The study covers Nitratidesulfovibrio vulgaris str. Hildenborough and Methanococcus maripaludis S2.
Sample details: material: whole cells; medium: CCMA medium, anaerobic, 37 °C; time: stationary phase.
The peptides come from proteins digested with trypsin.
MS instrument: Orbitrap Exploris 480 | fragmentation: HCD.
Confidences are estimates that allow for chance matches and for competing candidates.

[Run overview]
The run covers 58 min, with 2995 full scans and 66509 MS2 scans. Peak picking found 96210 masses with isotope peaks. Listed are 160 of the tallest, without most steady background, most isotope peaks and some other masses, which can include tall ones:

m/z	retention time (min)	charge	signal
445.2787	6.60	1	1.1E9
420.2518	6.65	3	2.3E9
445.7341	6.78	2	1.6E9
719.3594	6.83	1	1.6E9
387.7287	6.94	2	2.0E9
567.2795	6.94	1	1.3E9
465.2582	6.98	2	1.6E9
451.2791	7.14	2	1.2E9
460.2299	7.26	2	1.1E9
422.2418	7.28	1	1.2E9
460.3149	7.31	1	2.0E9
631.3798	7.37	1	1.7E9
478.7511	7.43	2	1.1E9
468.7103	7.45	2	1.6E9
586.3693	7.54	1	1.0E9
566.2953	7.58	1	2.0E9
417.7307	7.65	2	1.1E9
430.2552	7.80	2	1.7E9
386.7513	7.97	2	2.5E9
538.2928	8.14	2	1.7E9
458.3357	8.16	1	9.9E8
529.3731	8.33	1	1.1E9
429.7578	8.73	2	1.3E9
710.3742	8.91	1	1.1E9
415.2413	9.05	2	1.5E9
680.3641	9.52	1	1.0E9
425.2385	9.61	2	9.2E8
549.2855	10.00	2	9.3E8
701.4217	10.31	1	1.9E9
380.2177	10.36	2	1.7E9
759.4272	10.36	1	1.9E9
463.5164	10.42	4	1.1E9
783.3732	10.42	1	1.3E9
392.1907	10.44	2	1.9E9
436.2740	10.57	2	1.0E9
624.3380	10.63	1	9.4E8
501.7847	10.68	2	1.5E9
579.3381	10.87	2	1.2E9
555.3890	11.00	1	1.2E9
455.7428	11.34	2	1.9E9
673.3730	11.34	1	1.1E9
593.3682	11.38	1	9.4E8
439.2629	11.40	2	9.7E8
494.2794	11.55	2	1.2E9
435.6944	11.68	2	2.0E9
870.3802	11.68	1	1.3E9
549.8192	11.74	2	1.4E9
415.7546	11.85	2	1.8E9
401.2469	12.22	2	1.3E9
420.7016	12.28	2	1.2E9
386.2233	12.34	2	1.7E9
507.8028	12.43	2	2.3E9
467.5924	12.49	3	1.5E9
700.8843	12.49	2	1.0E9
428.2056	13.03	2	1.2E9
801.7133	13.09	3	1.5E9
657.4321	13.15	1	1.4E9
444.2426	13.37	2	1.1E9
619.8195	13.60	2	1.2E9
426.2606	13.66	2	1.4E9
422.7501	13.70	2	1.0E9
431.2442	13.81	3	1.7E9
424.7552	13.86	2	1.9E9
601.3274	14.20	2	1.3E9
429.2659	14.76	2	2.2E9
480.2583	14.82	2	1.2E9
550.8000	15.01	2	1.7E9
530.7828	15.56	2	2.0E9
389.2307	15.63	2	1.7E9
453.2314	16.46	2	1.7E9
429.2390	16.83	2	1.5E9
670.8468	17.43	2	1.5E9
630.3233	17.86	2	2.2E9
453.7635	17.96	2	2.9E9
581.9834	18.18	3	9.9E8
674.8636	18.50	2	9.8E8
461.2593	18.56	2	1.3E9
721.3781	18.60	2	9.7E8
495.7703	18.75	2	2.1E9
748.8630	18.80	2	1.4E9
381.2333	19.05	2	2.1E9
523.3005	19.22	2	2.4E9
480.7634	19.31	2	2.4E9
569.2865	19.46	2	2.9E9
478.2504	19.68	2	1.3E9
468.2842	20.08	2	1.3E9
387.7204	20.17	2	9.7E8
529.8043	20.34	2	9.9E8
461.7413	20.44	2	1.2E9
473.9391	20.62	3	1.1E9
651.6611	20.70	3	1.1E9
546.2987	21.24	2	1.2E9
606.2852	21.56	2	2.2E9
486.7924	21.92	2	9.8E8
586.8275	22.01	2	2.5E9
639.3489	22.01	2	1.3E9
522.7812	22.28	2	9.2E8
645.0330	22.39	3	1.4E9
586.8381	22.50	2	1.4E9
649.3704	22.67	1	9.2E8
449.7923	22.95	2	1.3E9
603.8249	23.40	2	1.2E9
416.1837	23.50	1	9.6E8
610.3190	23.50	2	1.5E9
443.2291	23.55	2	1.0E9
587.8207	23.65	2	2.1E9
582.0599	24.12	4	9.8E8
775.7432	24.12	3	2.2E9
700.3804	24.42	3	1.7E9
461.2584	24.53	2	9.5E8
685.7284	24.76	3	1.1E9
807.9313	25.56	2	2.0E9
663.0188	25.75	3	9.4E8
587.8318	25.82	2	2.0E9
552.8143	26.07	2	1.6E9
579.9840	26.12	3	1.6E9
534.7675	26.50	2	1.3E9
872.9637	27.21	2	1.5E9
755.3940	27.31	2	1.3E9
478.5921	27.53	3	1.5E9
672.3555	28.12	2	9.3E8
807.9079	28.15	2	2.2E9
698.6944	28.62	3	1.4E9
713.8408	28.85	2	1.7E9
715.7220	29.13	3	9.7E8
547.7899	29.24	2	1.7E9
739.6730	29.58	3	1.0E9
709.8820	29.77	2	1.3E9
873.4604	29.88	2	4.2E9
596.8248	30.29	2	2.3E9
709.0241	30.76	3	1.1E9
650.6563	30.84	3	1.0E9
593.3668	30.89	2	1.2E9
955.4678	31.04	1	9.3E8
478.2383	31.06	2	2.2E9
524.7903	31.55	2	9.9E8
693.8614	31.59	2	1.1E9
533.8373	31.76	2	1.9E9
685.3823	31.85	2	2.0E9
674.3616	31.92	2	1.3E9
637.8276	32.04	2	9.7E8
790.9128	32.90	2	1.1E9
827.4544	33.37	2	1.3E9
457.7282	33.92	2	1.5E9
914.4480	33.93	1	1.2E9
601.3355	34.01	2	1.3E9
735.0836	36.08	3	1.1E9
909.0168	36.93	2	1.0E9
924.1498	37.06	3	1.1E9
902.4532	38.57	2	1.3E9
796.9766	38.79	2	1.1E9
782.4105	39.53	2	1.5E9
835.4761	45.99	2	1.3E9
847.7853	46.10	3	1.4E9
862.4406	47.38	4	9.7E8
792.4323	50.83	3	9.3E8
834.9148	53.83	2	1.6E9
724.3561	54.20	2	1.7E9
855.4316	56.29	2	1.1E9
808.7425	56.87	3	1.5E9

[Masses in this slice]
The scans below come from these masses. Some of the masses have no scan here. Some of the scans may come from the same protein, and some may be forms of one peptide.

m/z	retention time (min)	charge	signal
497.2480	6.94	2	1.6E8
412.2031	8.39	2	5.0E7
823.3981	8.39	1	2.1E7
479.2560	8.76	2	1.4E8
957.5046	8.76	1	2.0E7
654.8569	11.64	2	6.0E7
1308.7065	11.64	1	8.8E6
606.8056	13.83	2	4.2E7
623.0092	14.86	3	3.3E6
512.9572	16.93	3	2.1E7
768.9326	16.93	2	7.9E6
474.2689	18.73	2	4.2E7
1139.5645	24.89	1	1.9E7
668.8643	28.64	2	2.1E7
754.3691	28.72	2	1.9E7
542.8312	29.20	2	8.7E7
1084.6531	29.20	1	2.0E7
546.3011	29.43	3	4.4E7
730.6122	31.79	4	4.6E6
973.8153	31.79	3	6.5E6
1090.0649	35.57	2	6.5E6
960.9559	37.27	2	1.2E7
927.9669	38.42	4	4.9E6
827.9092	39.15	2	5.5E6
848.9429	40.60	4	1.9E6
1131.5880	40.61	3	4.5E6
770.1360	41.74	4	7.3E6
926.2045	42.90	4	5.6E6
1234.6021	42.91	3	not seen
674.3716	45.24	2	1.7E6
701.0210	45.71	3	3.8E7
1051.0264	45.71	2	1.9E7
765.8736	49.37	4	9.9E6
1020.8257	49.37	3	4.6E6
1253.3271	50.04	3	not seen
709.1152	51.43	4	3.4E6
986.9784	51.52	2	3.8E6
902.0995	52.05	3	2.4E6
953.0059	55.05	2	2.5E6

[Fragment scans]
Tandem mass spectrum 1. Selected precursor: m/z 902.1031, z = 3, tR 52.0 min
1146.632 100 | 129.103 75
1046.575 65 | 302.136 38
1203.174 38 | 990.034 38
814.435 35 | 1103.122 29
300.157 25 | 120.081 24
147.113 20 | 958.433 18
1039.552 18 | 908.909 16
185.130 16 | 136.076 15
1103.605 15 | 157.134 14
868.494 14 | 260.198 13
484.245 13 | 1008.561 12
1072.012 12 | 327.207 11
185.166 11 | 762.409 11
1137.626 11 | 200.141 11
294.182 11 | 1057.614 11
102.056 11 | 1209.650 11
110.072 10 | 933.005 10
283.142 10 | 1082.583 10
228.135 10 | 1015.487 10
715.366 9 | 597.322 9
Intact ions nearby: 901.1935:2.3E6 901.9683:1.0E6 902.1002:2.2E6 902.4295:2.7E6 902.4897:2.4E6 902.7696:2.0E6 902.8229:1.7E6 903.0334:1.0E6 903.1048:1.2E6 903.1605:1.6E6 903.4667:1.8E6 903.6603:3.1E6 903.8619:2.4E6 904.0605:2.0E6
What each peak is:
147.113	y1
294.182	y2
484.245	y8²⁺
908.909	y15²⁺
958.433	y16²⁺
1072.012	y18²⁺
185.130	b2
300.157	b3
129.103	y1-H2O
157.134	a2
327.207	VNL internal
102.056	imm E
120.081	imm F
136.076	imm Y
Best hit: IADYVNLVFDDEDDLDKMVAEFK
Confidence: fairly confident, 90%

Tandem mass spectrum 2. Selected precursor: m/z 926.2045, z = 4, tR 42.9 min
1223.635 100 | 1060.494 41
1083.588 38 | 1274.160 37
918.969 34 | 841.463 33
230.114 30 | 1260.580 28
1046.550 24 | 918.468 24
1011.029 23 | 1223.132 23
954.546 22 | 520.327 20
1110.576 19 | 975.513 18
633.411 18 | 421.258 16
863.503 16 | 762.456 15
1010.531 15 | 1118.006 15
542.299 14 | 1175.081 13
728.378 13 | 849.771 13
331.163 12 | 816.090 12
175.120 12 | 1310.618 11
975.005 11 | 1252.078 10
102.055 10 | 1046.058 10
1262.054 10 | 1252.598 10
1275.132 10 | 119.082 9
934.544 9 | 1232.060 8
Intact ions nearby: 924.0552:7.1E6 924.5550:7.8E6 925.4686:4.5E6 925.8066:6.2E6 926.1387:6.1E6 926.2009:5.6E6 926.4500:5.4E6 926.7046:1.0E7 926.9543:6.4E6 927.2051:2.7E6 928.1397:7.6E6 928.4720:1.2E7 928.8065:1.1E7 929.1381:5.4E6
What each peak is:
175.120	y1
421.258	y3
520.327	y4
633.411	y5
762.456	y6
863.503	y7
934.544	y8
1060.494	y18²⁺
1118.006	y19²⁺
1232.060	y21²⁺
1260.580	y22²⁺
728.378	b7
841.463	b8
954.546	b9
1083.588	b10
542.299	b10²⁺
102.055	imm E
Best hit: SLGHLGYLLEVGDIDPENHFESDDDATEIVFVR
Confidence: fairly confident, 90%

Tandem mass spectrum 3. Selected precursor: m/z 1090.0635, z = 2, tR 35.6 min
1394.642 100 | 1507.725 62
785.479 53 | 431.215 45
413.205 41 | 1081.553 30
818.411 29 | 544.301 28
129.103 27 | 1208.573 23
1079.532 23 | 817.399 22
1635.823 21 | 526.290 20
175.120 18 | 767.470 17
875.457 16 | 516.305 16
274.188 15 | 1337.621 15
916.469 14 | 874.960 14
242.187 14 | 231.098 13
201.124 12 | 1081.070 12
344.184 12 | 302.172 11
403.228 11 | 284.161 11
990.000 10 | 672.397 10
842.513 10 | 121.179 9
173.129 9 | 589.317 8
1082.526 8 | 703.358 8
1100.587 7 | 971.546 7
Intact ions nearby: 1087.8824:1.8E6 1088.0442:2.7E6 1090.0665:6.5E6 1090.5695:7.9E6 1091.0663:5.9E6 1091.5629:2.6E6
What each peak is:
175.120	y1
274.188	y2
403.228	y3
589.317	y4
703.358	y5
817.399	y6
916.469	y7
1079.532	y8
1208.573	y9
1337.621	y10
1394.642	y11
1507.725	y12
1635.823	y13
818.411	y13²⁺
874.960	y14²⁺
990.000	y16²⁺
201.124	b2
302.172	b3
431.215	b4
544.301	b5
672.397	b6
785.479	b7
971.546	b9
1100.587	b10
284.161	b3-H2O
413.205	b4-H2O
526.290	b5-H2O
767.470	b7-H2O
173.129	a2
516.305	a5
1081.553	precursor-NH3²⁺
231.098	TE internal
242.187	LK internal
344.184	LTE internal
875.457	y14²⁺ M+1
Best hit: SLTELKLGEEYVNNWEVR
Confidence: confident, 99%

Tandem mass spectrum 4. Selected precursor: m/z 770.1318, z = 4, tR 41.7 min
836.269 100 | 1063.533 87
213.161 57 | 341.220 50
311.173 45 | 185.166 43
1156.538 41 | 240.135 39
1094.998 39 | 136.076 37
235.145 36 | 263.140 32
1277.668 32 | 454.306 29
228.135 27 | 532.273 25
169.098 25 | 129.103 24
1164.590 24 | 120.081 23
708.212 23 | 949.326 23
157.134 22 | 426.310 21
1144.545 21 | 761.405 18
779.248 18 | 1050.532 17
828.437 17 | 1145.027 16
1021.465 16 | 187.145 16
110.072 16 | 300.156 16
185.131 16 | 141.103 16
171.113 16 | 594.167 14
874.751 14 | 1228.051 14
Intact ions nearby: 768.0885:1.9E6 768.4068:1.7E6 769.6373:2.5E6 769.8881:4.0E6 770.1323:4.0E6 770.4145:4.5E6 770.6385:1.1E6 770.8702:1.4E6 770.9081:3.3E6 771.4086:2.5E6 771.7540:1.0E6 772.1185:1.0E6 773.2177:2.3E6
What each peak is:
1021.465	y17²⁺
1094.998	y18²⁺
1144.545	y19²⁺
185.131	b2
300.156	b3
761.405	y6-H2O
157.134	a2
120.081	imm F
136.076	imm Y
Best hit: IADYVNLVFDDEDDLDKM[+15.9949]VAEFKAER via the M+1 peak
Confidence: tentative, 55%

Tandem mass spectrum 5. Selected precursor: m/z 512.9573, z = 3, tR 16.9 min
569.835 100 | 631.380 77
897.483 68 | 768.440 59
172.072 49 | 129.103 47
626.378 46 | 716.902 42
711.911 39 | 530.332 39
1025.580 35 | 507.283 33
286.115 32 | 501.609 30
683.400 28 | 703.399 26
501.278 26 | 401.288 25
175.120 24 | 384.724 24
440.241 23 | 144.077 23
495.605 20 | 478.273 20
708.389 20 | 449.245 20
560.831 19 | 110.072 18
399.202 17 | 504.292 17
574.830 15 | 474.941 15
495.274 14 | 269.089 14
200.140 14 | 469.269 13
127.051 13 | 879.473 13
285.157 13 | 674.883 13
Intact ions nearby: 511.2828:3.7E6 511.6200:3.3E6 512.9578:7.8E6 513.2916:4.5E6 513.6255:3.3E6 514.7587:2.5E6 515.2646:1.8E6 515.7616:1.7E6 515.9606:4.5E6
What each peak is:
175.120	y1
401.288	y3
530.332	y4
631.380	y5
768.440	y6
384.724	y6²⁺
897.483	y7
449.245	y7²⁺
1025.580	y8
569.835	y9²⁺
626.378	y10²⁺
683.400	y11²⁺
711.911	y12²⁺
474.941	y12³⁺
172.072	b2
286.115	b3
399.202	b4
879.473	y7-H2O
440.241	y7-H2O²⁺
504.292	y8-H2O²⁺
560.831	y9-H2O²⁺
674.883	y11-NH3²⁺
703.399	y12-NH3²⁺
269.089	b3-NH3
144.077	a2
507.283	precursor-NH3³⁺
285.157	GNI internal
110.072	imm H
Best hit: NGNIIKEHTEILR
Confidence: confident, 99%

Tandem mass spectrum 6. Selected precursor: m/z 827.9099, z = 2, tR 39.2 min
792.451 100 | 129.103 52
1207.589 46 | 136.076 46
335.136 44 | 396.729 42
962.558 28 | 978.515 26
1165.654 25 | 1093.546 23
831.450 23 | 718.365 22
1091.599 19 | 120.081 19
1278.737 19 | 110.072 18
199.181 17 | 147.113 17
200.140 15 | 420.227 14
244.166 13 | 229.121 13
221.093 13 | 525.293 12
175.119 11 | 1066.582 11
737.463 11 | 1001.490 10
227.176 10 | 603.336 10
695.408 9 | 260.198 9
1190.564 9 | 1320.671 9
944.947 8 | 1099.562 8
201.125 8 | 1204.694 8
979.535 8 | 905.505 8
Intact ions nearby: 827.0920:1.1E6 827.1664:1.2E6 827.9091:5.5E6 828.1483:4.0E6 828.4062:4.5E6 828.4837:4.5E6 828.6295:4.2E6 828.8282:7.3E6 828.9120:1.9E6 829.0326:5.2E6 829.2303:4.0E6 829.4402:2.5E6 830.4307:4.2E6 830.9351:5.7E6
What each peak is:
147.113	y1
260.198	y2
603.336	y5
718.365	y6
831.450	y7
978.515	y8
1093.546	y9
1207.589	y10
1320.671	y11
221.093	b2
335.136	b3
129.103	y1-H2O
1190.564	y10-NH3
120.081	imm F
136.076	imm Y
Best hit: YGNINDFIDDDLIK
Confidence: confident, 99%
Probable second peptide in the scan: LIDAEPLKDAVLIEGLPGIGHVGR [z=3] - y1 175.119, b2 227.176, y5 525.293, y8 792.451, y10 962.558, b10 1066.582, y11 1091.599, b11 1165.654, b12 1278.737

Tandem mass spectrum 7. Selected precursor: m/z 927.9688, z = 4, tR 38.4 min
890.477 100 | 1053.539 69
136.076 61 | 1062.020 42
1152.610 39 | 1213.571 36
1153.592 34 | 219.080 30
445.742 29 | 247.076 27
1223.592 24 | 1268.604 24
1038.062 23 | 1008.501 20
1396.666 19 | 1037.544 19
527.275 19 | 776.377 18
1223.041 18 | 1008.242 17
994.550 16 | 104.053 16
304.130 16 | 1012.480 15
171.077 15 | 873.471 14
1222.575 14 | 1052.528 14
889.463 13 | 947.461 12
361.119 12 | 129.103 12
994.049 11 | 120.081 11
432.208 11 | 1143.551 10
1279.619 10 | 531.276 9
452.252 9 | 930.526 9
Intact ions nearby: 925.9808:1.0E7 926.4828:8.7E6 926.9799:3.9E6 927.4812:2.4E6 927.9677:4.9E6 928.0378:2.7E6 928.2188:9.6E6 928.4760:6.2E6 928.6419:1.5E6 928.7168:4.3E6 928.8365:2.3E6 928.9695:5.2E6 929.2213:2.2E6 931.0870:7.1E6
What each peak is:
452.252	y4
890.477	y8
445.742	y8²⁺
1053.539	y9
527.275	y9²⁺
1152.610	y10
1012.480	b19²⁺
1062.020	b20²⁺
1143.551	b21²⁺
1222.575	b23²⁺
129.103	y1-H2O
1213.571	b23-H2O²⁺
219.080	DM-CO internal
247.076	DM internal
104.053	imm M
120.081	imm F
136.076	imm Y
Best hit: ITDSNKNAGSQTFDIGKDMVYASIVYPNQVSAFK
Confidence: tentative, 60%
Probable second peptide in the scan: AFAGLQDTYLNMVGEAR [z=2] - y7 776.377, y8 889.463, y9 1052.528, y11 1268.604, y12 1396.666

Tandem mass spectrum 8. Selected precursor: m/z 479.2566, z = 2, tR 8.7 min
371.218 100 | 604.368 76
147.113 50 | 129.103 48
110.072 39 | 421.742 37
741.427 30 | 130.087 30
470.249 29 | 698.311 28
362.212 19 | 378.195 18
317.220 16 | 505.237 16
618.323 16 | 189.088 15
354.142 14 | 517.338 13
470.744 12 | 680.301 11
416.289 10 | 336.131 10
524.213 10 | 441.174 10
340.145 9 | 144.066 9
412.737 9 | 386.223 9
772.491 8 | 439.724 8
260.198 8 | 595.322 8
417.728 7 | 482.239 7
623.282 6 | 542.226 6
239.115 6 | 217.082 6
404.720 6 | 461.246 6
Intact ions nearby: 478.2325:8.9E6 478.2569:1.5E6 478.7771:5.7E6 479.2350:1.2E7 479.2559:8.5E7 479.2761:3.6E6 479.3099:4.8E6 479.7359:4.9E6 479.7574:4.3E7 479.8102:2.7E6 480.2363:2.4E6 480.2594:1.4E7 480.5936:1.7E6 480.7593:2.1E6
What each peak is:
147.113	y1
260.198	y2
317.220	y3
416.289	y4
517.338	y5
604.368	y6
741.427	y7
371.218	y7²⁺
421.742	y8²⁺
217.082	b2
354.142	b3
441.174	b4
542.226	b5
698.311	b7
129.103	y1-H2O
130.087	y1-NH3
362.212	y7-H2O²⁺
412.737	y8-H2O²⁺
336.131	b3-H2O
524.213	b5-H2O
623.282	b6-H2O
680.301	b7-H2O
189.088	a2
470.249	precursor-H2O²⁺
470.744	precursor-NH3²⁺
239.115	TH internal
110.072	imm H
Best hit: DTHSTVGLK
Confidence: confident, 99%

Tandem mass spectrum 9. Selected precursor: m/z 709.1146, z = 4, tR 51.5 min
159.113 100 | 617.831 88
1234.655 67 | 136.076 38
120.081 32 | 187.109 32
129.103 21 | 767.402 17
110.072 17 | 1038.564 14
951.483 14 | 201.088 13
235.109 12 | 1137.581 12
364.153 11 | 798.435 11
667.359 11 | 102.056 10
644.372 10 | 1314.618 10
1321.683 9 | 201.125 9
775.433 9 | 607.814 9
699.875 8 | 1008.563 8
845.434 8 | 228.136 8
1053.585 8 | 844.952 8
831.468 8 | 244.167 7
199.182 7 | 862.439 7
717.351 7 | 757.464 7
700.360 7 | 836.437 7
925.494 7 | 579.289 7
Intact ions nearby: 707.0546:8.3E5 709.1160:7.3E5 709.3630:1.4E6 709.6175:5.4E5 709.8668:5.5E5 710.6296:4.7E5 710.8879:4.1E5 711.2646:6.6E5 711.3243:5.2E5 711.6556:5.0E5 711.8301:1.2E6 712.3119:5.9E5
What each peak is:
1008.563	y8
1234.655	y10
617.831	y10²⁺
667.359	y11²⁺
767.402	y13²⁺
187.109	b2
862.439	b8
1137.581	b11
129.103	y1-H2O
159.113	a2
201.088	EA internal
201.125	SI internal
228.136	NL internal
235.109	YA internal
364.153	YAE internal
102.056	imm E
120.081	imm F
136.076	imm Y
Best hit: SVSSIMKEAGFYAEVPEDLFNLMKK
Confidence: fairly confident, 90%

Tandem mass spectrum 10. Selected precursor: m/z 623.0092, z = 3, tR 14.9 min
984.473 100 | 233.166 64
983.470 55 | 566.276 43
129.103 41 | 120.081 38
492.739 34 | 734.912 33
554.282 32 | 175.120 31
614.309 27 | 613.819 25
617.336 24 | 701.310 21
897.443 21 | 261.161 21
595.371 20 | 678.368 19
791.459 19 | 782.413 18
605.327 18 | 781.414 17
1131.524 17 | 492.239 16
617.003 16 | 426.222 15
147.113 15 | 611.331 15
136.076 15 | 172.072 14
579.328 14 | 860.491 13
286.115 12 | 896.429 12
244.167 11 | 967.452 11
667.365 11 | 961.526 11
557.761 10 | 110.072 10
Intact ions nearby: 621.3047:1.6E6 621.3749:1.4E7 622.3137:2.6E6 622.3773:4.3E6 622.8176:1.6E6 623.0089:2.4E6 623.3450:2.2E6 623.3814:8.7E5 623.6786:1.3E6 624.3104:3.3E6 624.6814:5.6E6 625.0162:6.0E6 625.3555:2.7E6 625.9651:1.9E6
Relative to scan 5, the neutral mass is about 330.16 Da heavier. Shared peaks include that scan's b2 and b3. Shifted by that mass, divided by the ion's charge: that scan's y4 to 860.491 (y7 here), y5 to 961.526 (y8 here), y9²⁺ to 734.912 (y12²⁺ here), y10²⁺ to 791.459 (y13²⁺ here).
What each peak is:
147.113	y1
860.491	y7
961.526	y8
678.368	y11²⁺
734.912	y12²⁺
791.459	y13²⁺
172.072	b2
286.115	b3
129.103	y1-H2O
617.003	precursor-H2O³⁺
617.336	precursor-NH3³⁺
110.072	imm H
Best hit: NGNIIKEHTEILRSDK
Confidence: confident, 99%
Probable second peptide in the scan: LFSDNIQNHR [z=2] - y1 175.120, b2 261.161, y3 426.222, y4 554.282, y5 667.365, y7 896.429, y8 983.470

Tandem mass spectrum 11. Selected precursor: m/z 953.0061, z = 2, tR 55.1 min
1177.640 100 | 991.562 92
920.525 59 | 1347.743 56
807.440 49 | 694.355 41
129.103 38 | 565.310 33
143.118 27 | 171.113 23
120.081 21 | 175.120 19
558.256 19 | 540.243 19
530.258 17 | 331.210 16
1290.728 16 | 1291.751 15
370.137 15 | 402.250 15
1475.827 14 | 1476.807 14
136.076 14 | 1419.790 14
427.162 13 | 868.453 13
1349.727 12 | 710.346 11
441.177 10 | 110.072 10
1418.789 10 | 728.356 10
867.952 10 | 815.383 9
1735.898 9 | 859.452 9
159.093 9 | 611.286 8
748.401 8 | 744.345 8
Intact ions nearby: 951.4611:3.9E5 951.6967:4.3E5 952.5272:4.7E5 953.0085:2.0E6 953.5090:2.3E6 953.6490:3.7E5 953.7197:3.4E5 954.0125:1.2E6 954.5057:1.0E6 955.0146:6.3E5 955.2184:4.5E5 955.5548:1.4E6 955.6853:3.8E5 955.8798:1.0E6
What each peak is: nothing assigned
Best hit: not identified

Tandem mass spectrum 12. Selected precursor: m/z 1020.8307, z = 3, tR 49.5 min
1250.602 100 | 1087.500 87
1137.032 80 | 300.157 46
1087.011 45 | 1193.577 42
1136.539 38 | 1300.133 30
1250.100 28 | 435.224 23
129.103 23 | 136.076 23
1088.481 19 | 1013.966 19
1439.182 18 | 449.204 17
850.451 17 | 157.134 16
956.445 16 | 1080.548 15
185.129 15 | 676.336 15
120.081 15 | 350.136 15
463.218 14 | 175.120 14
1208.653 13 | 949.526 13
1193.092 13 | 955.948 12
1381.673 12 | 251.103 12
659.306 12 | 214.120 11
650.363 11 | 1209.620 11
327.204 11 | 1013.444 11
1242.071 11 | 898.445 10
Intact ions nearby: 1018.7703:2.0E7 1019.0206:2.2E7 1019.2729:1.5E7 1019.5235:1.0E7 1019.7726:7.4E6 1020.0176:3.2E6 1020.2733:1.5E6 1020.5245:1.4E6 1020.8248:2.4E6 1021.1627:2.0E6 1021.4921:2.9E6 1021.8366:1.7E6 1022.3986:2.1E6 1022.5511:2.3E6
Compared with scan 1, this peptide measures about 356.18 Da heavier. Shared peaks include that scan's b2 and b3. Moved by the same mass, divided by the ion's charge: scan 1's y2 to 650.363 (y5 here), y15²⁺ to 1087.011 (y18²⁺ here), y16²⁺ to 1136.539 (y19²⁺ here), y18²⁺ to 1250.100 (y21²⁺ here).
What each peak is:
175.120	y1
650.363	y5
850.451	y7
949.526	y8
1080.548	y9
1208.653	y10
898.445	y15²⁺
955.948	y16²⁺
1013.444	y17²⁺
1087.011	y18²⁺
1136.539	y19²⁺
1193.092	y20²⁺
1250.100	y21²⁺
185.129	b2
300.157	b3
463.218	b4
676.336	b6
659.306	b6-NH3
157.134	a2
435.224	a4
214.120	VN internal
327.204	VNL internal
350.136	ADY internal
449.204	ADYV internal
120.081	imm F
136.076	imm Y
956.445	y16²⁺ M+1
1137.032	y19²⁺ M+1
Best hit: IADYVNLVFDDEDDLDKMVAEFKAER
Confidence: confident, 99%

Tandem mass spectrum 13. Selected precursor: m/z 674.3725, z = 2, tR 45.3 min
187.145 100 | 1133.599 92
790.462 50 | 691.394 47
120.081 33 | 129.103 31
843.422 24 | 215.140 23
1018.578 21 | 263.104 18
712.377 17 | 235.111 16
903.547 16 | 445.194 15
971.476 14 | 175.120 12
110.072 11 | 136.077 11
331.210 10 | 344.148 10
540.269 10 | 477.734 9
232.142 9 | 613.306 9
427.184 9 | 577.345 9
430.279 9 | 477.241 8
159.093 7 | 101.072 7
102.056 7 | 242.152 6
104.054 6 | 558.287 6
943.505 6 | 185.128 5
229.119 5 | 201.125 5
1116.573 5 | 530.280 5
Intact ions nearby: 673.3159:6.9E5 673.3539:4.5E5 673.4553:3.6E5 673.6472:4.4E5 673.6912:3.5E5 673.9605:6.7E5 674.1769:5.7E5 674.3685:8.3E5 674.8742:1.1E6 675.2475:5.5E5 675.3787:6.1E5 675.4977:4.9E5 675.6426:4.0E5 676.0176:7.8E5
What each peak is:
175.120	y1
232.142	y2
331.210	y3
430.279	y4
577.345	y5
691.394	y6
790.462	y7
903.547	y8
1018.578	y9
1133.599	y10
215.140	b2
445.194	b4
558.287	b5
1116.573	y10-NH3
427.184	b4-H2O
540.269	b5-H2O
187.145	a2
201.125	ID-CO internal
229.119	ID internal
344.148	IDD internal
120.081	imm F
Best hit: TIDDLVNFVVGR
Confidence: confident, 99%

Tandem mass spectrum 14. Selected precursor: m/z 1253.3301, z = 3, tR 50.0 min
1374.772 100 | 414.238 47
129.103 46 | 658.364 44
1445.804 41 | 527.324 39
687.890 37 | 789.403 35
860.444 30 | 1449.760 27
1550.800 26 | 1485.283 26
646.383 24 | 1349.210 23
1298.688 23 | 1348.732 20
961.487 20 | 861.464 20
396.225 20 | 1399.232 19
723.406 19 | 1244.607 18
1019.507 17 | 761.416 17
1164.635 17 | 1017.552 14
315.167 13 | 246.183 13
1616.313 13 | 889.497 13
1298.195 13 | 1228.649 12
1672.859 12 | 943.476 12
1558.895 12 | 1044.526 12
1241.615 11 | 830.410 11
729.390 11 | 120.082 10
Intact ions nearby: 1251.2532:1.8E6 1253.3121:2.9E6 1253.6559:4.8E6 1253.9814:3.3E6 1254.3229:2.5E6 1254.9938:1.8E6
What each peak is: nothing assigned
Best hit: none found

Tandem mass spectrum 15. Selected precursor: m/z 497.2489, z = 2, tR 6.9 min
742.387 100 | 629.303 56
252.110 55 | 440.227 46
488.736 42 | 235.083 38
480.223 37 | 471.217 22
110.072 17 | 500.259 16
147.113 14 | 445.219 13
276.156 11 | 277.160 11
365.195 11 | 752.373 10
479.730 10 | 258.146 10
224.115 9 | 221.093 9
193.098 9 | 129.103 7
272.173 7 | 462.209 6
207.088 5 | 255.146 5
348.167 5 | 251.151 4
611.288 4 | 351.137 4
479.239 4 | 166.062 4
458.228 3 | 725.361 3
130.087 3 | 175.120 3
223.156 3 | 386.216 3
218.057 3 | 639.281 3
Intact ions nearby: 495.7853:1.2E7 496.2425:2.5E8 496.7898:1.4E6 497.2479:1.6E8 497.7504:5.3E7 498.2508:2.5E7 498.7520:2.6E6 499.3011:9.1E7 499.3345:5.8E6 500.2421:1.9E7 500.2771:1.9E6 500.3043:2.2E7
What each peak is:
175.120	y1
272.173	y2
386.216	y3
500.259	y4
629.303	y5
742.387	y6
440.227	y7²⁺
252.110	b2
365.195	b3
255.146	y2-NH3
611.288	y5-H2O
725.361	y6-NH3
235.083	b2-NH3
348.167	b3-NH3
224.115	a2
488.736	precursor-NH3²⁺
223.156	HL-CO internal
251.151	HL internal
110.072	imm H
Best hit: NHLENNPR
Confidence: confident, 99%

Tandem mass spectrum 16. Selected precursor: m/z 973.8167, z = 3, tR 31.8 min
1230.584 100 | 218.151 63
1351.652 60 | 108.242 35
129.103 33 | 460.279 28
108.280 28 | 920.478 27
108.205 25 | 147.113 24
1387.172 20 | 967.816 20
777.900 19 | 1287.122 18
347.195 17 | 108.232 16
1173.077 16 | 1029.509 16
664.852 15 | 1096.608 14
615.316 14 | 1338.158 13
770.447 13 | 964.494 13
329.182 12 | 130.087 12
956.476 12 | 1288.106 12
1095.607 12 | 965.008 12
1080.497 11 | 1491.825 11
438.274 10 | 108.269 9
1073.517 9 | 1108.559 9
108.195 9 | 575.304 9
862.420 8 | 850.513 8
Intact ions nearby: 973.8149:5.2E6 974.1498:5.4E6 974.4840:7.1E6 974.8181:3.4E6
What each peak is:
147.113	y1
218.151	y2
347.195	y3
460.279	y4
575.304	y5
862.420	y8
1080.497	y10
615.316	b12²⁺
664.852	b13²⁺
777.900	b15²⁺
920.478	b17²⁺
1029.509	b19²⁺
1108.559	b21²⁺
1173.077	b22²⁺
1230.584	b23²⁺
1287.122	b24²⁺
1351.652	b25²⁺
1387.172	b26²⁺
129.103	y1-H2O
130.087	y1-NH3
329.182	y3-H2O
967.816	precursor-H2O³⁺
Best hit: GSSGSTRPLRTEVPEWVSMSAEDIEAK
Confidence: fairly confident, 90%

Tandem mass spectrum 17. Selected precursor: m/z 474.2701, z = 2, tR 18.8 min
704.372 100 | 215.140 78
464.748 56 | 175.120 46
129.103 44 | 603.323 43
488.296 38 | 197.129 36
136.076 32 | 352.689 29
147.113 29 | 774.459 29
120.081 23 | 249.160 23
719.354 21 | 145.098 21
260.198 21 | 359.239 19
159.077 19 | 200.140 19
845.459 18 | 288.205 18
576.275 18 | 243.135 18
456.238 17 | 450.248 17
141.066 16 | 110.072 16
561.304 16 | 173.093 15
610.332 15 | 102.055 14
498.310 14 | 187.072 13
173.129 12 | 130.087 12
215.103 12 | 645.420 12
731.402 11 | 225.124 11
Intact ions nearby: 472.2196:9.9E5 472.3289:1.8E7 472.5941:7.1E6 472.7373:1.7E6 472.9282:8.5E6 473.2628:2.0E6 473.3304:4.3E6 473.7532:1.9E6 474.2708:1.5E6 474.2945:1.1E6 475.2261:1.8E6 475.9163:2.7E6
What each peak is: nothing assigned
Best hit: not identified

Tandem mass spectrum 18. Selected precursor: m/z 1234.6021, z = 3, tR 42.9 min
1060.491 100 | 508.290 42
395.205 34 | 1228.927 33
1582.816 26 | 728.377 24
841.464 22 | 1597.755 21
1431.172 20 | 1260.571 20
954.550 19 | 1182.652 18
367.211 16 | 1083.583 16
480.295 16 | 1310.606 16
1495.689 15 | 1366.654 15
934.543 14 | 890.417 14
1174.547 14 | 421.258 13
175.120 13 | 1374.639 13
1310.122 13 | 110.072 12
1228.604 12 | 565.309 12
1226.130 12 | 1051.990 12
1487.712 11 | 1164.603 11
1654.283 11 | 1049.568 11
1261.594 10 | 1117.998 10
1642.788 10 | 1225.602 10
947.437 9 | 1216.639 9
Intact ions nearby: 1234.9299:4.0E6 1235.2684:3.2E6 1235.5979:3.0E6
The same neutral mass as scan 2, at another charge and at about the same time. Recurring here: scan 2's b9, b10, y1, y3, y8, y18²⁺, y19²⁺ and y22²⁺.
What each peak is:
175.120	y1
421.258	y3
934.543	y8
1049.568	y9
1164.603	y10
1366.654	y12
1495.689	y13
1642.788	y14
890.417	y15²⁺
947.437	y16²⁺
1060.491	y18²⁺
1117.998	y19²⁺
1174.547	y20²⁺
1260.571	y22²⁺
1310.122	y23²⁺
1374.639	y24²⁺
1431.172	y25²⁺
1487.712	y26²⁺
1597.755	y28²⁺
1654.283	y29²⁺
395.205	b4
508.290	b5
565.309	b6
728.377	b7
841.464	b8
954.550	b9
1083.583	b10
1182.652	b11
1582.816	b15
1261.594	y11-H2O
1051.990	y18-NH3²⁺
367.211	a4
480.295	a5
1228.604	precursor-H2O³⁺
1228.927	precursor-NH3³⁺
110.072	imm H
Best hit: SLGHLGYLLEVGDIDPENHFESDDDATEIVFVR
Confidence: confident, 99%

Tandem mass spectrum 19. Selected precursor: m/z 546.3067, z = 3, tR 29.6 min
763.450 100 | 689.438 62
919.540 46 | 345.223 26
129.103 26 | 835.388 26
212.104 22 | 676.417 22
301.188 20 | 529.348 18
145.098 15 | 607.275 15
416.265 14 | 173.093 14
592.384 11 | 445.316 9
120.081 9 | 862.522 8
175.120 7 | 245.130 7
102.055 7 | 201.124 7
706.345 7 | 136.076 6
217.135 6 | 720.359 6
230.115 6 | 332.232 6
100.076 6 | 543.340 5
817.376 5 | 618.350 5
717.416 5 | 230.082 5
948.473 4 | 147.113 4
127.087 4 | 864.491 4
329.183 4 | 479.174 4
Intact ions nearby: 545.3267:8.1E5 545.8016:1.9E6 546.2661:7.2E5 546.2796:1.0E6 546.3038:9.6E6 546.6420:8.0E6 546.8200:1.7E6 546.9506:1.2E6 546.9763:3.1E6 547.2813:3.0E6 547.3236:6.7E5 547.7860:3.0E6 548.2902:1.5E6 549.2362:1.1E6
What each peak is:
147.113	y1
332.232	y3
445.316	y4
592.384	y5
689.438	y6
345.223	y6²⁺
706.345	b6
835.388	b7
948.473	b8
129.103	y1-H2O
817.376	b7-H2O
201.124	a2
102.055	imm E
120.081	imm F
136.076	imm Y
Best hit: DLKEGYEIPFLGKK
Confidence: confident, 99%
Probable second peptide in the scan: ATGVSFIQLR [z=2] - b2 173.093, y1 175.120, b3 230.115, b4 329.183, y3 416.265, y4 529.348, y5 676.417, y6 763.450, y7 862.522, y8 919.540

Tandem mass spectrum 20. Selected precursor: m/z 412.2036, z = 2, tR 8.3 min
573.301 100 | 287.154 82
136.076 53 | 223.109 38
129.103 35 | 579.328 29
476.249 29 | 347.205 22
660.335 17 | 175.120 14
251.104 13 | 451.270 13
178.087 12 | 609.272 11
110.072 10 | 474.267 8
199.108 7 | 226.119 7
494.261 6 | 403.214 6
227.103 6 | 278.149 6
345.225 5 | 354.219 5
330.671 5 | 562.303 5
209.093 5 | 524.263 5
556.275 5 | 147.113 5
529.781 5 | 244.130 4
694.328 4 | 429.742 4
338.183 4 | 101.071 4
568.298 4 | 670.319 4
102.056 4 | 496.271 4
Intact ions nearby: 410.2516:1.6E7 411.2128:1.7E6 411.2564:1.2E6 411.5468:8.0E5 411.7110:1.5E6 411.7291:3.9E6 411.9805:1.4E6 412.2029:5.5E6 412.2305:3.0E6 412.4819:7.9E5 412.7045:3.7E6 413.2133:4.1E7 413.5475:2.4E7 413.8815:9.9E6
What each peak is:
175.120	y1
347.205	y3
476.249	y4
573.301	y5
287.154	y5²⁺
660.335	y6
330.671	y6²⁺
251.104	b2
556.275	y5-NH3
278.149	y5-H2O²⁺
223.109	a2
199.108	PE-CO internal
209.093	PE-H2O internal
227.103	PE internal
102.056	imm E
136.076	imm Y
Best hit: YSPETAR
Confidence: confident, 99%

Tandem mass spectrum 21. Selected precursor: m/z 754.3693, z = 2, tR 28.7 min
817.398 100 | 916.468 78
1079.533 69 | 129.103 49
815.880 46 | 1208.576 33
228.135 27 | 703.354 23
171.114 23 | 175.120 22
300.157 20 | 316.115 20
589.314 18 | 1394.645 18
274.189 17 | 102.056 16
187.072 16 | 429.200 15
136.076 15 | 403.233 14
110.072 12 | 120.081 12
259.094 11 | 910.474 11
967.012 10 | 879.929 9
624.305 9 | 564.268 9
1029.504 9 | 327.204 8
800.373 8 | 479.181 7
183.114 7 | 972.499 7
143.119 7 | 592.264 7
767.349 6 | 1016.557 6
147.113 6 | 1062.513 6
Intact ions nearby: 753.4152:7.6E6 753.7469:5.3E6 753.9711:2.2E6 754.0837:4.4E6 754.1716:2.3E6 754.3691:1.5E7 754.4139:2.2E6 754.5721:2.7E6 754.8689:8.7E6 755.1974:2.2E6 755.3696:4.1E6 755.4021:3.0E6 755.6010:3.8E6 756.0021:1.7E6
Relative to scan 3, this peptide measures about 671.39 Da lighter. Shared peaks include scan 3's y3, y4, y5, y6, y7, y8, y9 and y11. Shifted by that mass: scan 3's b9 to 300.157 (b3 here), b10 to 429.200 (b4 here).
What each peak is:
175.120	y1
274.189	y2
403.233	y3
589.314	y4
703.354	y5
817.398	y6
916.468	y7
1079.533	y8
1208.576	y9
1394.645	y11
171.114	b2
300.157	b3
429.200	b4
592.264	b5
800.373	y6-NH3
1062.513	y8-NH3
143.119	a2
564.268	a5
187.072	GE internal
259.094	EE internal
316.115	GEE internal
479.181	GEEY internal
102.056	imm E
136.076	imm Y
Best hit: LGEEYVNNWEVR
Confidence: confident, 99%

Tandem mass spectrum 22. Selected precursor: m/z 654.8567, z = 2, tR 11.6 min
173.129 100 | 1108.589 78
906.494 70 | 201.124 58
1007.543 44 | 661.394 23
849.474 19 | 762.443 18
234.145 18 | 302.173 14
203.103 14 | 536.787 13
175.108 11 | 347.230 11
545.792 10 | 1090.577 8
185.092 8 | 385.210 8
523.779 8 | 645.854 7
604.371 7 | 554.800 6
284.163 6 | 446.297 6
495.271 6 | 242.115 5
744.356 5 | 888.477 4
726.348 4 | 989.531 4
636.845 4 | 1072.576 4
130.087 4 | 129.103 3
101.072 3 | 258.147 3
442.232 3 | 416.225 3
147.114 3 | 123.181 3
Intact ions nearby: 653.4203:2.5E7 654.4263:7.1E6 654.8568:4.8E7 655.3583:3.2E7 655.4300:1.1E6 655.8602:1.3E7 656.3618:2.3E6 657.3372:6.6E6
What each peak is:
147.114	y1
234.145	y2
347.230	y3
446.297	y4
604.371	y6
661.394	y7
762.443	y8
849.474	y9
906.494	y10
1007.543	y11
1108.589	y12
554.800	y12²⁺
201.124	b2
302.173	b3
129.103	y1-H2O
130.087	y1-NH3
888.477	y10-H2O
989.531	y11-H2O
495.271	y11-H2O²⁺
1090.577	y12-H2O
545.792	y12-H2O²⁺
284.163	b3-H2O
385.210	b4-H2O
442.232	b5-H2O
744.356	b9-H2O
173.129	a2
645.854	precursor-H2O²⁺
175.108	TT-CO internal
185.092	TT-H2O internal
203.103	TT internal
258.147	GTV internal
Best hit: TVTTGSTGGTVISK
Confidence: confident, 99%

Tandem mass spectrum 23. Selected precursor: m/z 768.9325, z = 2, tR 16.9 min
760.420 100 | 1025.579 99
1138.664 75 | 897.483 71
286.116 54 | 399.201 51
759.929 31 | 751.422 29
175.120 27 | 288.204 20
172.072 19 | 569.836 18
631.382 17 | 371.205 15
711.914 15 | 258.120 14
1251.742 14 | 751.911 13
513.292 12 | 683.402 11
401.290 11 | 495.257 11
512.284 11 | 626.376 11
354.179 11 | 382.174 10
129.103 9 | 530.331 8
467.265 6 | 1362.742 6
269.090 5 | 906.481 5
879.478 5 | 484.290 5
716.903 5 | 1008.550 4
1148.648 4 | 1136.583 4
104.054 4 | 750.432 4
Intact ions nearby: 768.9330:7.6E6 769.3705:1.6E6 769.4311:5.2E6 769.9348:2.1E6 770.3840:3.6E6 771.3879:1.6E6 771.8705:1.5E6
Same neutral mass as scan 5, in a different charge state and at about the same time. Shared peaks include scan 5's y4, y5, y7, y8, y9²⁺, y10²⁺, y11²⁺ and y12²⁺.
What each peak is:
175.120	y1
288.204	y2
401.290	y3
530.331	y4
631.382	y5
897.483	y7
1025.579	y8
513.292	y8²⁺
1138.664	y9
569.836	y9²⁺
1251.742	y10
626.376	y10²⁺
683.402	y11²⁺
711.914	y12²⁺
172.072	b2
286.116	b3
399.201	b4
512.284	b5
906.481	b8
1136.583	b10
1362.742	b12
750.432	y6-H2O
879.478	y7-H2O
1008.550	y8-NH3
269.090	b3-NH3
382.174	b4-NH3
495.257	b5-NH3
751.422	b7-H2O
258.120	a3
371.205	a4
484.290	a5
759.929	precursor-H2O²⁺
760.420	precursor-NH3²⁺
Best hit: NGNIIKEHTEILR
Confidence: confident, 99%

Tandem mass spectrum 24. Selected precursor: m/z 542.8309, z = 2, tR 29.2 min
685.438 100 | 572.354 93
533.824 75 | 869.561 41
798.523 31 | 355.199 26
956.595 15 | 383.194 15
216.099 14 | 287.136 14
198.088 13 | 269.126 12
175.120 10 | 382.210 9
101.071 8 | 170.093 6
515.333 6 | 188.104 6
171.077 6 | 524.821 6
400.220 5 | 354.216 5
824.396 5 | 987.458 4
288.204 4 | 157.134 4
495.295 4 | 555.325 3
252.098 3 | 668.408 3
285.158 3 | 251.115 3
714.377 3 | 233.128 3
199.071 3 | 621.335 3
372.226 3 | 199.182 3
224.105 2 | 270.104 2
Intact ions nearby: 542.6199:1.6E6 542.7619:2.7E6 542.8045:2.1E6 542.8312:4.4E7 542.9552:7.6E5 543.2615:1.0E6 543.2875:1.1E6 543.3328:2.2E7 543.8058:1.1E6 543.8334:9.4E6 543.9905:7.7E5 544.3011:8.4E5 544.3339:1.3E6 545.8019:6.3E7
What each peak is:
175.120	y1
288.204	y2
515.333	y4
572.354	y5
685.438	y6
798.523	y7
869.561	y8
956.595	y9
216.099	b2
287.136	b3
400.220	b4
555.325	y5-NH3
668.408	y6-NH3
198.088	b2-H2O
199.071	b2-NH3
269.126	b3-H2O
382.210	b4-H2O
383.194	b4-NH3
495.295	b5-H2O
101.071	a1
188.104	a2
372.226	a4
533.824	precursor-H2O²⁺
285.158	IGN internal
Best hit: QSAIIGNILR
Confidence: confident, 99%

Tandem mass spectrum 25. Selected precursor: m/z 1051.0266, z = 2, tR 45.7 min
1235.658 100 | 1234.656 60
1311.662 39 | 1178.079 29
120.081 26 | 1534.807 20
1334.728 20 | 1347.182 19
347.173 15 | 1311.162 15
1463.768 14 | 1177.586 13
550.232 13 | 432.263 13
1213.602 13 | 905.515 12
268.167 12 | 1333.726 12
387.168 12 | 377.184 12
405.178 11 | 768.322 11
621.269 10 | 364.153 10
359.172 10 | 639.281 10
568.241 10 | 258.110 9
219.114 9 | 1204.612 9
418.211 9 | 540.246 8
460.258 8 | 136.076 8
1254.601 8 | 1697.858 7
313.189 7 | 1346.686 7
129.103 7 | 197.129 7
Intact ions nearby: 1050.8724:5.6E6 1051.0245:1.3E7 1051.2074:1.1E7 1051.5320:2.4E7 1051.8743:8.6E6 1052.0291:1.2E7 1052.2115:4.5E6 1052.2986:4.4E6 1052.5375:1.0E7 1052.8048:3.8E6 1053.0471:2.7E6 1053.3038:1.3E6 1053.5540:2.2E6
What each peak is:
1234.656	y10
1333.726	y11
258.110	b3
405.178	b4
568.241	b5
639.281	b6
768.322	b7
129.103	y1-H2O
387.168	b4-H2O
550.232	b5-H2O
621.269	b6-H2O
377.184	a4
540.246	a5
364.153	YAE internal
120.081	imm F
136.076	imm Y
Best hit: EAGFYAEVPEDLFNLMKK
Confidence: fairly confident, 90%

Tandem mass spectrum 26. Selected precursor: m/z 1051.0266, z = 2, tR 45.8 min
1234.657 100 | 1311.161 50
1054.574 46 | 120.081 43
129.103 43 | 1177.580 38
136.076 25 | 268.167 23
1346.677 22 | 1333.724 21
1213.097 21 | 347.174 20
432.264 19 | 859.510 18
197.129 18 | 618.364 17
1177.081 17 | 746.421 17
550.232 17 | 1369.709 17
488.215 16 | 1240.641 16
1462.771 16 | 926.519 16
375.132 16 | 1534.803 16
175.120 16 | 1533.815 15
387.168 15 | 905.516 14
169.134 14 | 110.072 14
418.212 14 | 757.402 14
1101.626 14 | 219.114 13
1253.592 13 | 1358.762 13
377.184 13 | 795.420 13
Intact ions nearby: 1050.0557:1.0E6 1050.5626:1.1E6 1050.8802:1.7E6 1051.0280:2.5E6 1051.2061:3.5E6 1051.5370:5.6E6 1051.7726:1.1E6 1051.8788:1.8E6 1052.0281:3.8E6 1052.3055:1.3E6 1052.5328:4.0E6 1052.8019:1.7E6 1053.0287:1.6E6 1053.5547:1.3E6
What each peak is:
1234.657	y10
1333.724	y11
1462.771	y12
1533.815	y13
129.103	y1-H2O
387.168	b4-H2O
550.232	b5-H2O
120.081	imm F
136.076	imm Y
Best hit: EAGFYAEVPEDLFNLMKK
Confidence: tentative, 60%

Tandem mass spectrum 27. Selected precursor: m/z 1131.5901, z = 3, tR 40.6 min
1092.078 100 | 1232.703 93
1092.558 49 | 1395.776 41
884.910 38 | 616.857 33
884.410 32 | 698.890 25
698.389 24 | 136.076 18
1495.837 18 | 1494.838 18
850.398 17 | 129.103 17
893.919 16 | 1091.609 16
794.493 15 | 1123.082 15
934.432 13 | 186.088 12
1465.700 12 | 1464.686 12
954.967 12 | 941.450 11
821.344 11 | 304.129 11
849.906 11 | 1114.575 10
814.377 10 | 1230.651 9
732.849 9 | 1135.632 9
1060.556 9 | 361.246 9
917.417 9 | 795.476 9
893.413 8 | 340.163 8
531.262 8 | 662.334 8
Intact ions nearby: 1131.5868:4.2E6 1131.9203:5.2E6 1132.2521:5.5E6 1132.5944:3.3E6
What each peak is:
361.246	y3
1232.703	y11
616.857	y11²⁺
1395.776	y12
698.389	y12²⁺
1494.838	y13
186.088	b2
821.344	b8
934.432	b9
1464.686	b14
732.849	b14²⁺
814.377	b15²⁺
849.906	b16²⁺
893.413	b17²⁺
129.103	y1-H2O
884.410	b17-H2O²⁺
941.450	b18-NH3²⁺
340.163	PNQ internal
136.076	imm Y
698.890	y12²⁺ M+1
884.910	b17-H2O²⁺ M+1
893.919	b17²⁺ M+1
1465.700	b14 M+1
1495.837	y13 M+1
Best hit: NAGSQTFDIGKDMVYASIVYPNQVSAFKLTK
Confidence: fairly confident, 90%

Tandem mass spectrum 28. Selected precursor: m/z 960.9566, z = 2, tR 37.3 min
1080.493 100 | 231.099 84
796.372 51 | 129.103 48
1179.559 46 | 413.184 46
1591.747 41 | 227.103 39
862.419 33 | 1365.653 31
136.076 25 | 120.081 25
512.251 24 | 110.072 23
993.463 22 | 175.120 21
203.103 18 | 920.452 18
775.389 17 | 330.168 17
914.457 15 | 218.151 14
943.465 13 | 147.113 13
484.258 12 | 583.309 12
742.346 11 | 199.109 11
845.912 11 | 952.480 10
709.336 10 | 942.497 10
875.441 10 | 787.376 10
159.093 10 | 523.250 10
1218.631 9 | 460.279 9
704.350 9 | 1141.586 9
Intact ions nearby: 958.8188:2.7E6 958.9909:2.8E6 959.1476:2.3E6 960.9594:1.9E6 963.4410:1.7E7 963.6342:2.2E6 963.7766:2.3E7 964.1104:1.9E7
Compared with scan 16, this peptide measures about 998.53 Da lighter. Shared peaks include scan 16's y1, y2, y4, y8 and y10.
What each peak is:
147.113	y1
218.151	y2
460.279	y4
704.350	y6
775.389	y7
862.419	y8
993.463	y9
1080.493	y10
1179.559	y11
1365.653	y12
1591.747	y14
796.372	y14²⁺
845.912	y15²⁺
231.099	b2
330.168	b3
742.346	b6
129.103	y1-H2O
787.376	y14-H2O²⁺
203.103	a2
199.109	PE-CO internal
227.103	PE internal
413.184	PEW internal
512.251	VPEW internal
159.093	imm W
Best hit: TEVPEWVSMSAEDIEAK
Confidence: confident, 99%

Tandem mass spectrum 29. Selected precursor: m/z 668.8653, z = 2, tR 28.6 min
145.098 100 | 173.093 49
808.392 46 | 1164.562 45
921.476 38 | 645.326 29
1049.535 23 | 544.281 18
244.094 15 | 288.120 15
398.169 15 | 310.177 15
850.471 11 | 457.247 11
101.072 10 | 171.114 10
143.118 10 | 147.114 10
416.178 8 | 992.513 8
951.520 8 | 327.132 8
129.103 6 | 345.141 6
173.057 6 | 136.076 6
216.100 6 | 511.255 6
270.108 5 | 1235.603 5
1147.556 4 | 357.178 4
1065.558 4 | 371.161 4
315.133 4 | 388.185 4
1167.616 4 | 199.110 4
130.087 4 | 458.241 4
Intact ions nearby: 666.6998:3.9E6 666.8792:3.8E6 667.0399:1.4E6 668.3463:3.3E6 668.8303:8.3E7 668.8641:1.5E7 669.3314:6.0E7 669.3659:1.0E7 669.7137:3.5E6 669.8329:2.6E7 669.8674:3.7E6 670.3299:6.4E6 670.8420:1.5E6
What each peak is:
147.114	y1
850.471	y8
951.520	y9
1065.558	y10
171.114	b2
544.281	b6
129.103	y1-H2O
130.087	y1-NH3
143.118	a2
Best hit: AVTNTGGTIDFLK
Confidence: fairly confident, 90%
Probable second peptide in the scan: TADGALYTSFYK [z=2] - b2 173.093, b3 288.120, y2 310.177, b4 345.141, b5 416.178, y3 457.247, y5 645.326, y6 808.392, y7 921.476, y8 992.513, y9 1049.535, y10 1164.562, y11 1235.603

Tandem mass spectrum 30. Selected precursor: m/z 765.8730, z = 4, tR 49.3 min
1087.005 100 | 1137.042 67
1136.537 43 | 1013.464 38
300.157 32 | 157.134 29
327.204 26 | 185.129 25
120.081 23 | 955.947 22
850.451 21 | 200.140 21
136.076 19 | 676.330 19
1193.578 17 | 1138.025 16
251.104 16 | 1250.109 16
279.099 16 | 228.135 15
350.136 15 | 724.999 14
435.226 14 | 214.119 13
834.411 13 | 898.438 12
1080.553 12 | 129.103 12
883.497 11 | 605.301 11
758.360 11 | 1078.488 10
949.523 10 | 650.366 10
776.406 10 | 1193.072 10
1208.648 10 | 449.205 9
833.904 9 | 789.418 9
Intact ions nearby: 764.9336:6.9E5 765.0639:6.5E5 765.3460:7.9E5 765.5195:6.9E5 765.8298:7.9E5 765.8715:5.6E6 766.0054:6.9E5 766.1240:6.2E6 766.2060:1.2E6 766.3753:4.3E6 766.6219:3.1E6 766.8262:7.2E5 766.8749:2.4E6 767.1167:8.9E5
Same neutral mass as scan 12, in a different charge state and at about the same time. The peaks in common include that scan's y10, y15²⁺, y16²⁺, y17²⁺, y18²⁺, y19²⁺, y20²⁺ and y21²⁺.
What each peak is:
650.366	y5
850.451	y7
949.523	y8
1080.553	y9
1208.648	y10
776.406	y13²⁺
833.904	y14²⁺
898.438	y15²⁺
955.947	y16²⁺
1013.464	y17²⁺
1087.005	y18²⁺
724.999	y18³⁺
1136.537	y19²⁺
1193.072	y20²⁺
1250.109	y21²⁺
185.129	b2
300.157	b3
676.330	b6
789.418	b7
1078.488	y18-NH3²⁺
157.134	a2
200.140	KA internal
214.119	VN internal
228.135	NL internal
251.104	DY-CO internal
279.099	DY internal
327.204	VNL internal
350.136	ADY internal
449.205	ADYV internal
120.081	imm F
136.076	imm Y
834.411	y14²⁺ M+1
1137.042	y19²⁺ M+1
1193.578	y20²⁺ M+1
Best hit: IADYVNLVFDDEDDLDKMVAEFKAER
Confidence: confident, 99%

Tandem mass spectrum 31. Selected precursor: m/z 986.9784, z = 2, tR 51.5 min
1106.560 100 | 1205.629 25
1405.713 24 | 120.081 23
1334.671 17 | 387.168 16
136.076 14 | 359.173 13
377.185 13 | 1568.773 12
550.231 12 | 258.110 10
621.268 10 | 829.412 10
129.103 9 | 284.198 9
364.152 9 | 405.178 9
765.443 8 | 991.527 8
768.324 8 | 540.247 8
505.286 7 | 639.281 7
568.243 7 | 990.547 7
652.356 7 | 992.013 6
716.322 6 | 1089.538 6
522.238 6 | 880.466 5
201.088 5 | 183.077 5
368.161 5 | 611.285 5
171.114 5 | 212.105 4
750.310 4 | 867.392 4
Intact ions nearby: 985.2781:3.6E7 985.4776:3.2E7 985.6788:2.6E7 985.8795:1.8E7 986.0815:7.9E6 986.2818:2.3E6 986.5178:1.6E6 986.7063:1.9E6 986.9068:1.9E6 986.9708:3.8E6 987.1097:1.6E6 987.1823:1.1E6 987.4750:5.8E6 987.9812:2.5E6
Relative to scan 25, this peptide measures about 128.10 Da lighter. Shared peaks include that scan's b3, b4, b5, b6 and b7. Moved by the same mass: scan 25's y10 to 1106.560 (y9 here), y11 to 1205.629 (y10 here).
What each peak is:
505.286	y4
652.356	y5
765.443	y6
880.466	y7
1106.560	y9
1205.629	y10
1334.671	y11
1405.713	y12
1568.773	y13
201.088	b2
258.110	b3
405.178	b4
568.243	b5
639.281	b6
768.324	b7
867.392	b8
129.103	y1-H2O
1089.538	y9-NH3
183.077	b2-H2O
387.168	b4-H2O
550.231	b5-H2O
621.268	b6-H2O
750.310	b7-H2O
377.185	a4
540.247	a5
611.285	a6
364.152	YAE internal
368.161	GFY internal
120.081	imm F
136.076	imm Y
Best hit: EAGFYAEVPEDLFNLMK
Confidence: confident, 99%

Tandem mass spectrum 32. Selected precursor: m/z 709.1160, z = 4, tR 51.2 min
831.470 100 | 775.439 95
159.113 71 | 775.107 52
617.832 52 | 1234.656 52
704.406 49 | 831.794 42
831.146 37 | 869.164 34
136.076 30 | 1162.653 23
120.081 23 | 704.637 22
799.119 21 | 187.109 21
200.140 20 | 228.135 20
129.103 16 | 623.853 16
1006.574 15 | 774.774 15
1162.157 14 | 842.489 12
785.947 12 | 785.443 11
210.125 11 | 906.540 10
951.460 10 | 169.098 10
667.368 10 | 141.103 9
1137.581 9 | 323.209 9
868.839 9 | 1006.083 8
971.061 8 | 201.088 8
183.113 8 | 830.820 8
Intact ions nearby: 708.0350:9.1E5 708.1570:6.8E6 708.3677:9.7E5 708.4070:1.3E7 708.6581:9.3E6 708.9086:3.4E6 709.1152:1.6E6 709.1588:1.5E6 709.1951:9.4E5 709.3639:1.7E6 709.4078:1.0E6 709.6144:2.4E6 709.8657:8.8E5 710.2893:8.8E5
Same precursor as scan 9 and at about the same time. Shared peaks include scan 9's b2, y10, y10²⁺ and y11²⁺.
What each peak is:
1234.656	y10
617.832	y10²⁺
667.368	y11²⁺
187.109	b2
129.103	y1-H2O
169.098	b2-H2O
159.113	a2
120.081	imm F
136.076	imm Y
Best hit: SVSSIMKEAGFYAEVPEDLFNLMKK
Confidence: tentative, 60%

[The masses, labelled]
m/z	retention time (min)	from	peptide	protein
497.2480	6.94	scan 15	NHLENNPR	rps15
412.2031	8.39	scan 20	YSPETAR	rps15
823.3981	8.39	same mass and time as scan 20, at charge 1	YSPETAR	rps15
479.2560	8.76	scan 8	DTHSTVGLK	rps15
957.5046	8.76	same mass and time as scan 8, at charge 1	DTHSTVGLK	rps15
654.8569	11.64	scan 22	TVTTGSTGGTVISK	S-layer protein (TIGR01564 family) (Q6LZQ5)
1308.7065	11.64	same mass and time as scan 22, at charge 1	TVTTGSTGGTVISK	S-layer protein (TIGR01564 family) (Q6LZQ5)
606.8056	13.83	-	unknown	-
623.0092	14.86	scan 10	NGNIIKEHTEILRSDK	S-layer protein (TIGR01564 family) (Q6LZQ5)
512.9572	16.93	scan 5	NGNIIKEHTEILR	S-layer protein (TIGR01564 family) (Q6LZQ5)
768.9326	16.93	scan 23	NGNIIKEHTEILR	S-layer protein (TIGR01564 family) (Q6LZQ5)
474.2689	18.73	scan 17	unknown	-
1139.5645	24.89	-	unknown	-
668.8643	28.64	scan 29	AVTNTGGTIDFLK	S-layer protein (TIGR01564 family) (Q6LZQ5)
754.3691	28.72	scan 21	LGEEYVNNWEVR	S-layer protein (TIGR01564 family) (Q6LZQ5)
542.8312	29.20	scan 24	QSAIIGNILR	rps15
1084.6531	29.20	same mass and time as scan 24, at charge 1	QSAIIGNILR	rps15
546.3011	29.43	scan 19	DLKEGYEIPFLGKK	S-layer protein (TIGR01564 family) (Q6LZQ5)
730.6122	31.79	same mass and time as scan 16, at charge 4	GSSGSTRPLRTEVPEWVSMSAEDIEAK	rps15
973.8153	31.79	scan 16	GSSGSTRPLRTEVPEWVSMSAEDIEAK	rps15
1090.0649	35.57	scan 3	SLTELKLGEEYVNNWEVR	S-layer protein (TIGR01564 family) (Q6LZQ5)
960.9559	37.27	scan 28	TEVPEWVSMSAEDIEAK	rps15
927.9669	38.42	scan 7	ITDSNKNAGSQTFDIGKDMVYASIVYPNQVSAFK (uncertain)	S-layer protein (TIGR01564 family) (Q6LZQ5), if the peptide is right
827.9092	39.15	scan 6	YGNINDFIDDDLIK	S-layer protein (TIGR01564 family) (Q6LZQ5)
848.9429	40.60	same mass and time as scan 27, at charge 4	NAGSQTFDIGKDMVYASIVYPNQVSAFKLTK	S-layer protein (TIGR01564 family) (Q6LZQ5)
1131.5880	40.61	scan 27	NAGSQTFDIGKDMVYASIVYPNQVSAFKLTK	S-layer protein (TIGR01564 family) (Q6LZQ5)
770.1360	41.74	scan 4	IADYVNLVFDDEDDLDKM[+15.9949]VAEFKAER via the M+1 peak (uncertain)	S-layer protein (TIGR01564 family) (Q6LZQ5), if the peptide is right
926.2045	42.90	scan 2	SLGHLGYLLEVGDIDPENHFESDDDATEIVFVR	S-layer protein (TIGR01564 family) (Q6LZQ5)
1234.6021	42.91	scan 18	SLGHLGYLLEVGDIDPENHFESDDDATEIVFVR	S-layer protein (TIGR01564 family) (Q6LZQ5)
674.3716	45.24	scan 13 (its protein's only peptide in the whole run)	TIDDLVNFVVGR	ubiX (rests on one peptide)
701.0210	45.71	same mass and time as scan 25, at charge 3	EAGFYAEVPEDLFNLMKK	rps15
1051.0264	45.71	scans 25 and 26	EAGFYAEVPEDLFNLMKK	rps15
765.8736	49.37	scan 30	IADYVNLVFDDEDDLDKMVAEFKAER	S-layer protein (TIGR01564 family) (Q6LZQ5)
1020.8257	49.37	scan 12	IADYVNLVFDDEDDLDKMVAEFKAER	S-layer protein (TIGR01564 family) (Q6LZQ5)
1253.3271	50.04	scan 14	unknown	-
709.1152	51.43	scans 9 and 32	SVSSIMKEAGFYAEVPEDLFNLMKK	rps15
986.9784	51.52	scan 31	EAGFYAEVPEDLFNLMK	rps15
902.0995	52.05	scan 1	IADYVNLVFDDEDDLDKMVAEFK	S-layer protein (TIGR01564 family) (Q6LZQ5)
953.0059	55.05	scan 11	unknown	-

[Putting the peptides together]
- Scans 1, 2, 3, 5, 6, 10, 12, 18, 19, 21, 22, 23, 27, 29 and 30: 12 peptides of S-layer protein (TIGR01564 family) (MMP0569, Q6LZQ5, Methanococcus maripaludis). These scans cover residues 31-44, 153-185, 192-236, 294-309, 343-373 and 402-441 of its 528 residues. Scans 4 and 7 may belong here too.
- Scans 8, 9, 15, 16, 20, 24, 25, 28 and 31: 9 peptides of Small ribosomal subunit protein uS15 (rps15, Q6LWX5, Methanococcus maripaludis). These scans cover residues 10-36, 46-55, 70-94, 100-116 and 141-147 of its 151 residues. Scans 26 and 32 may belong here too.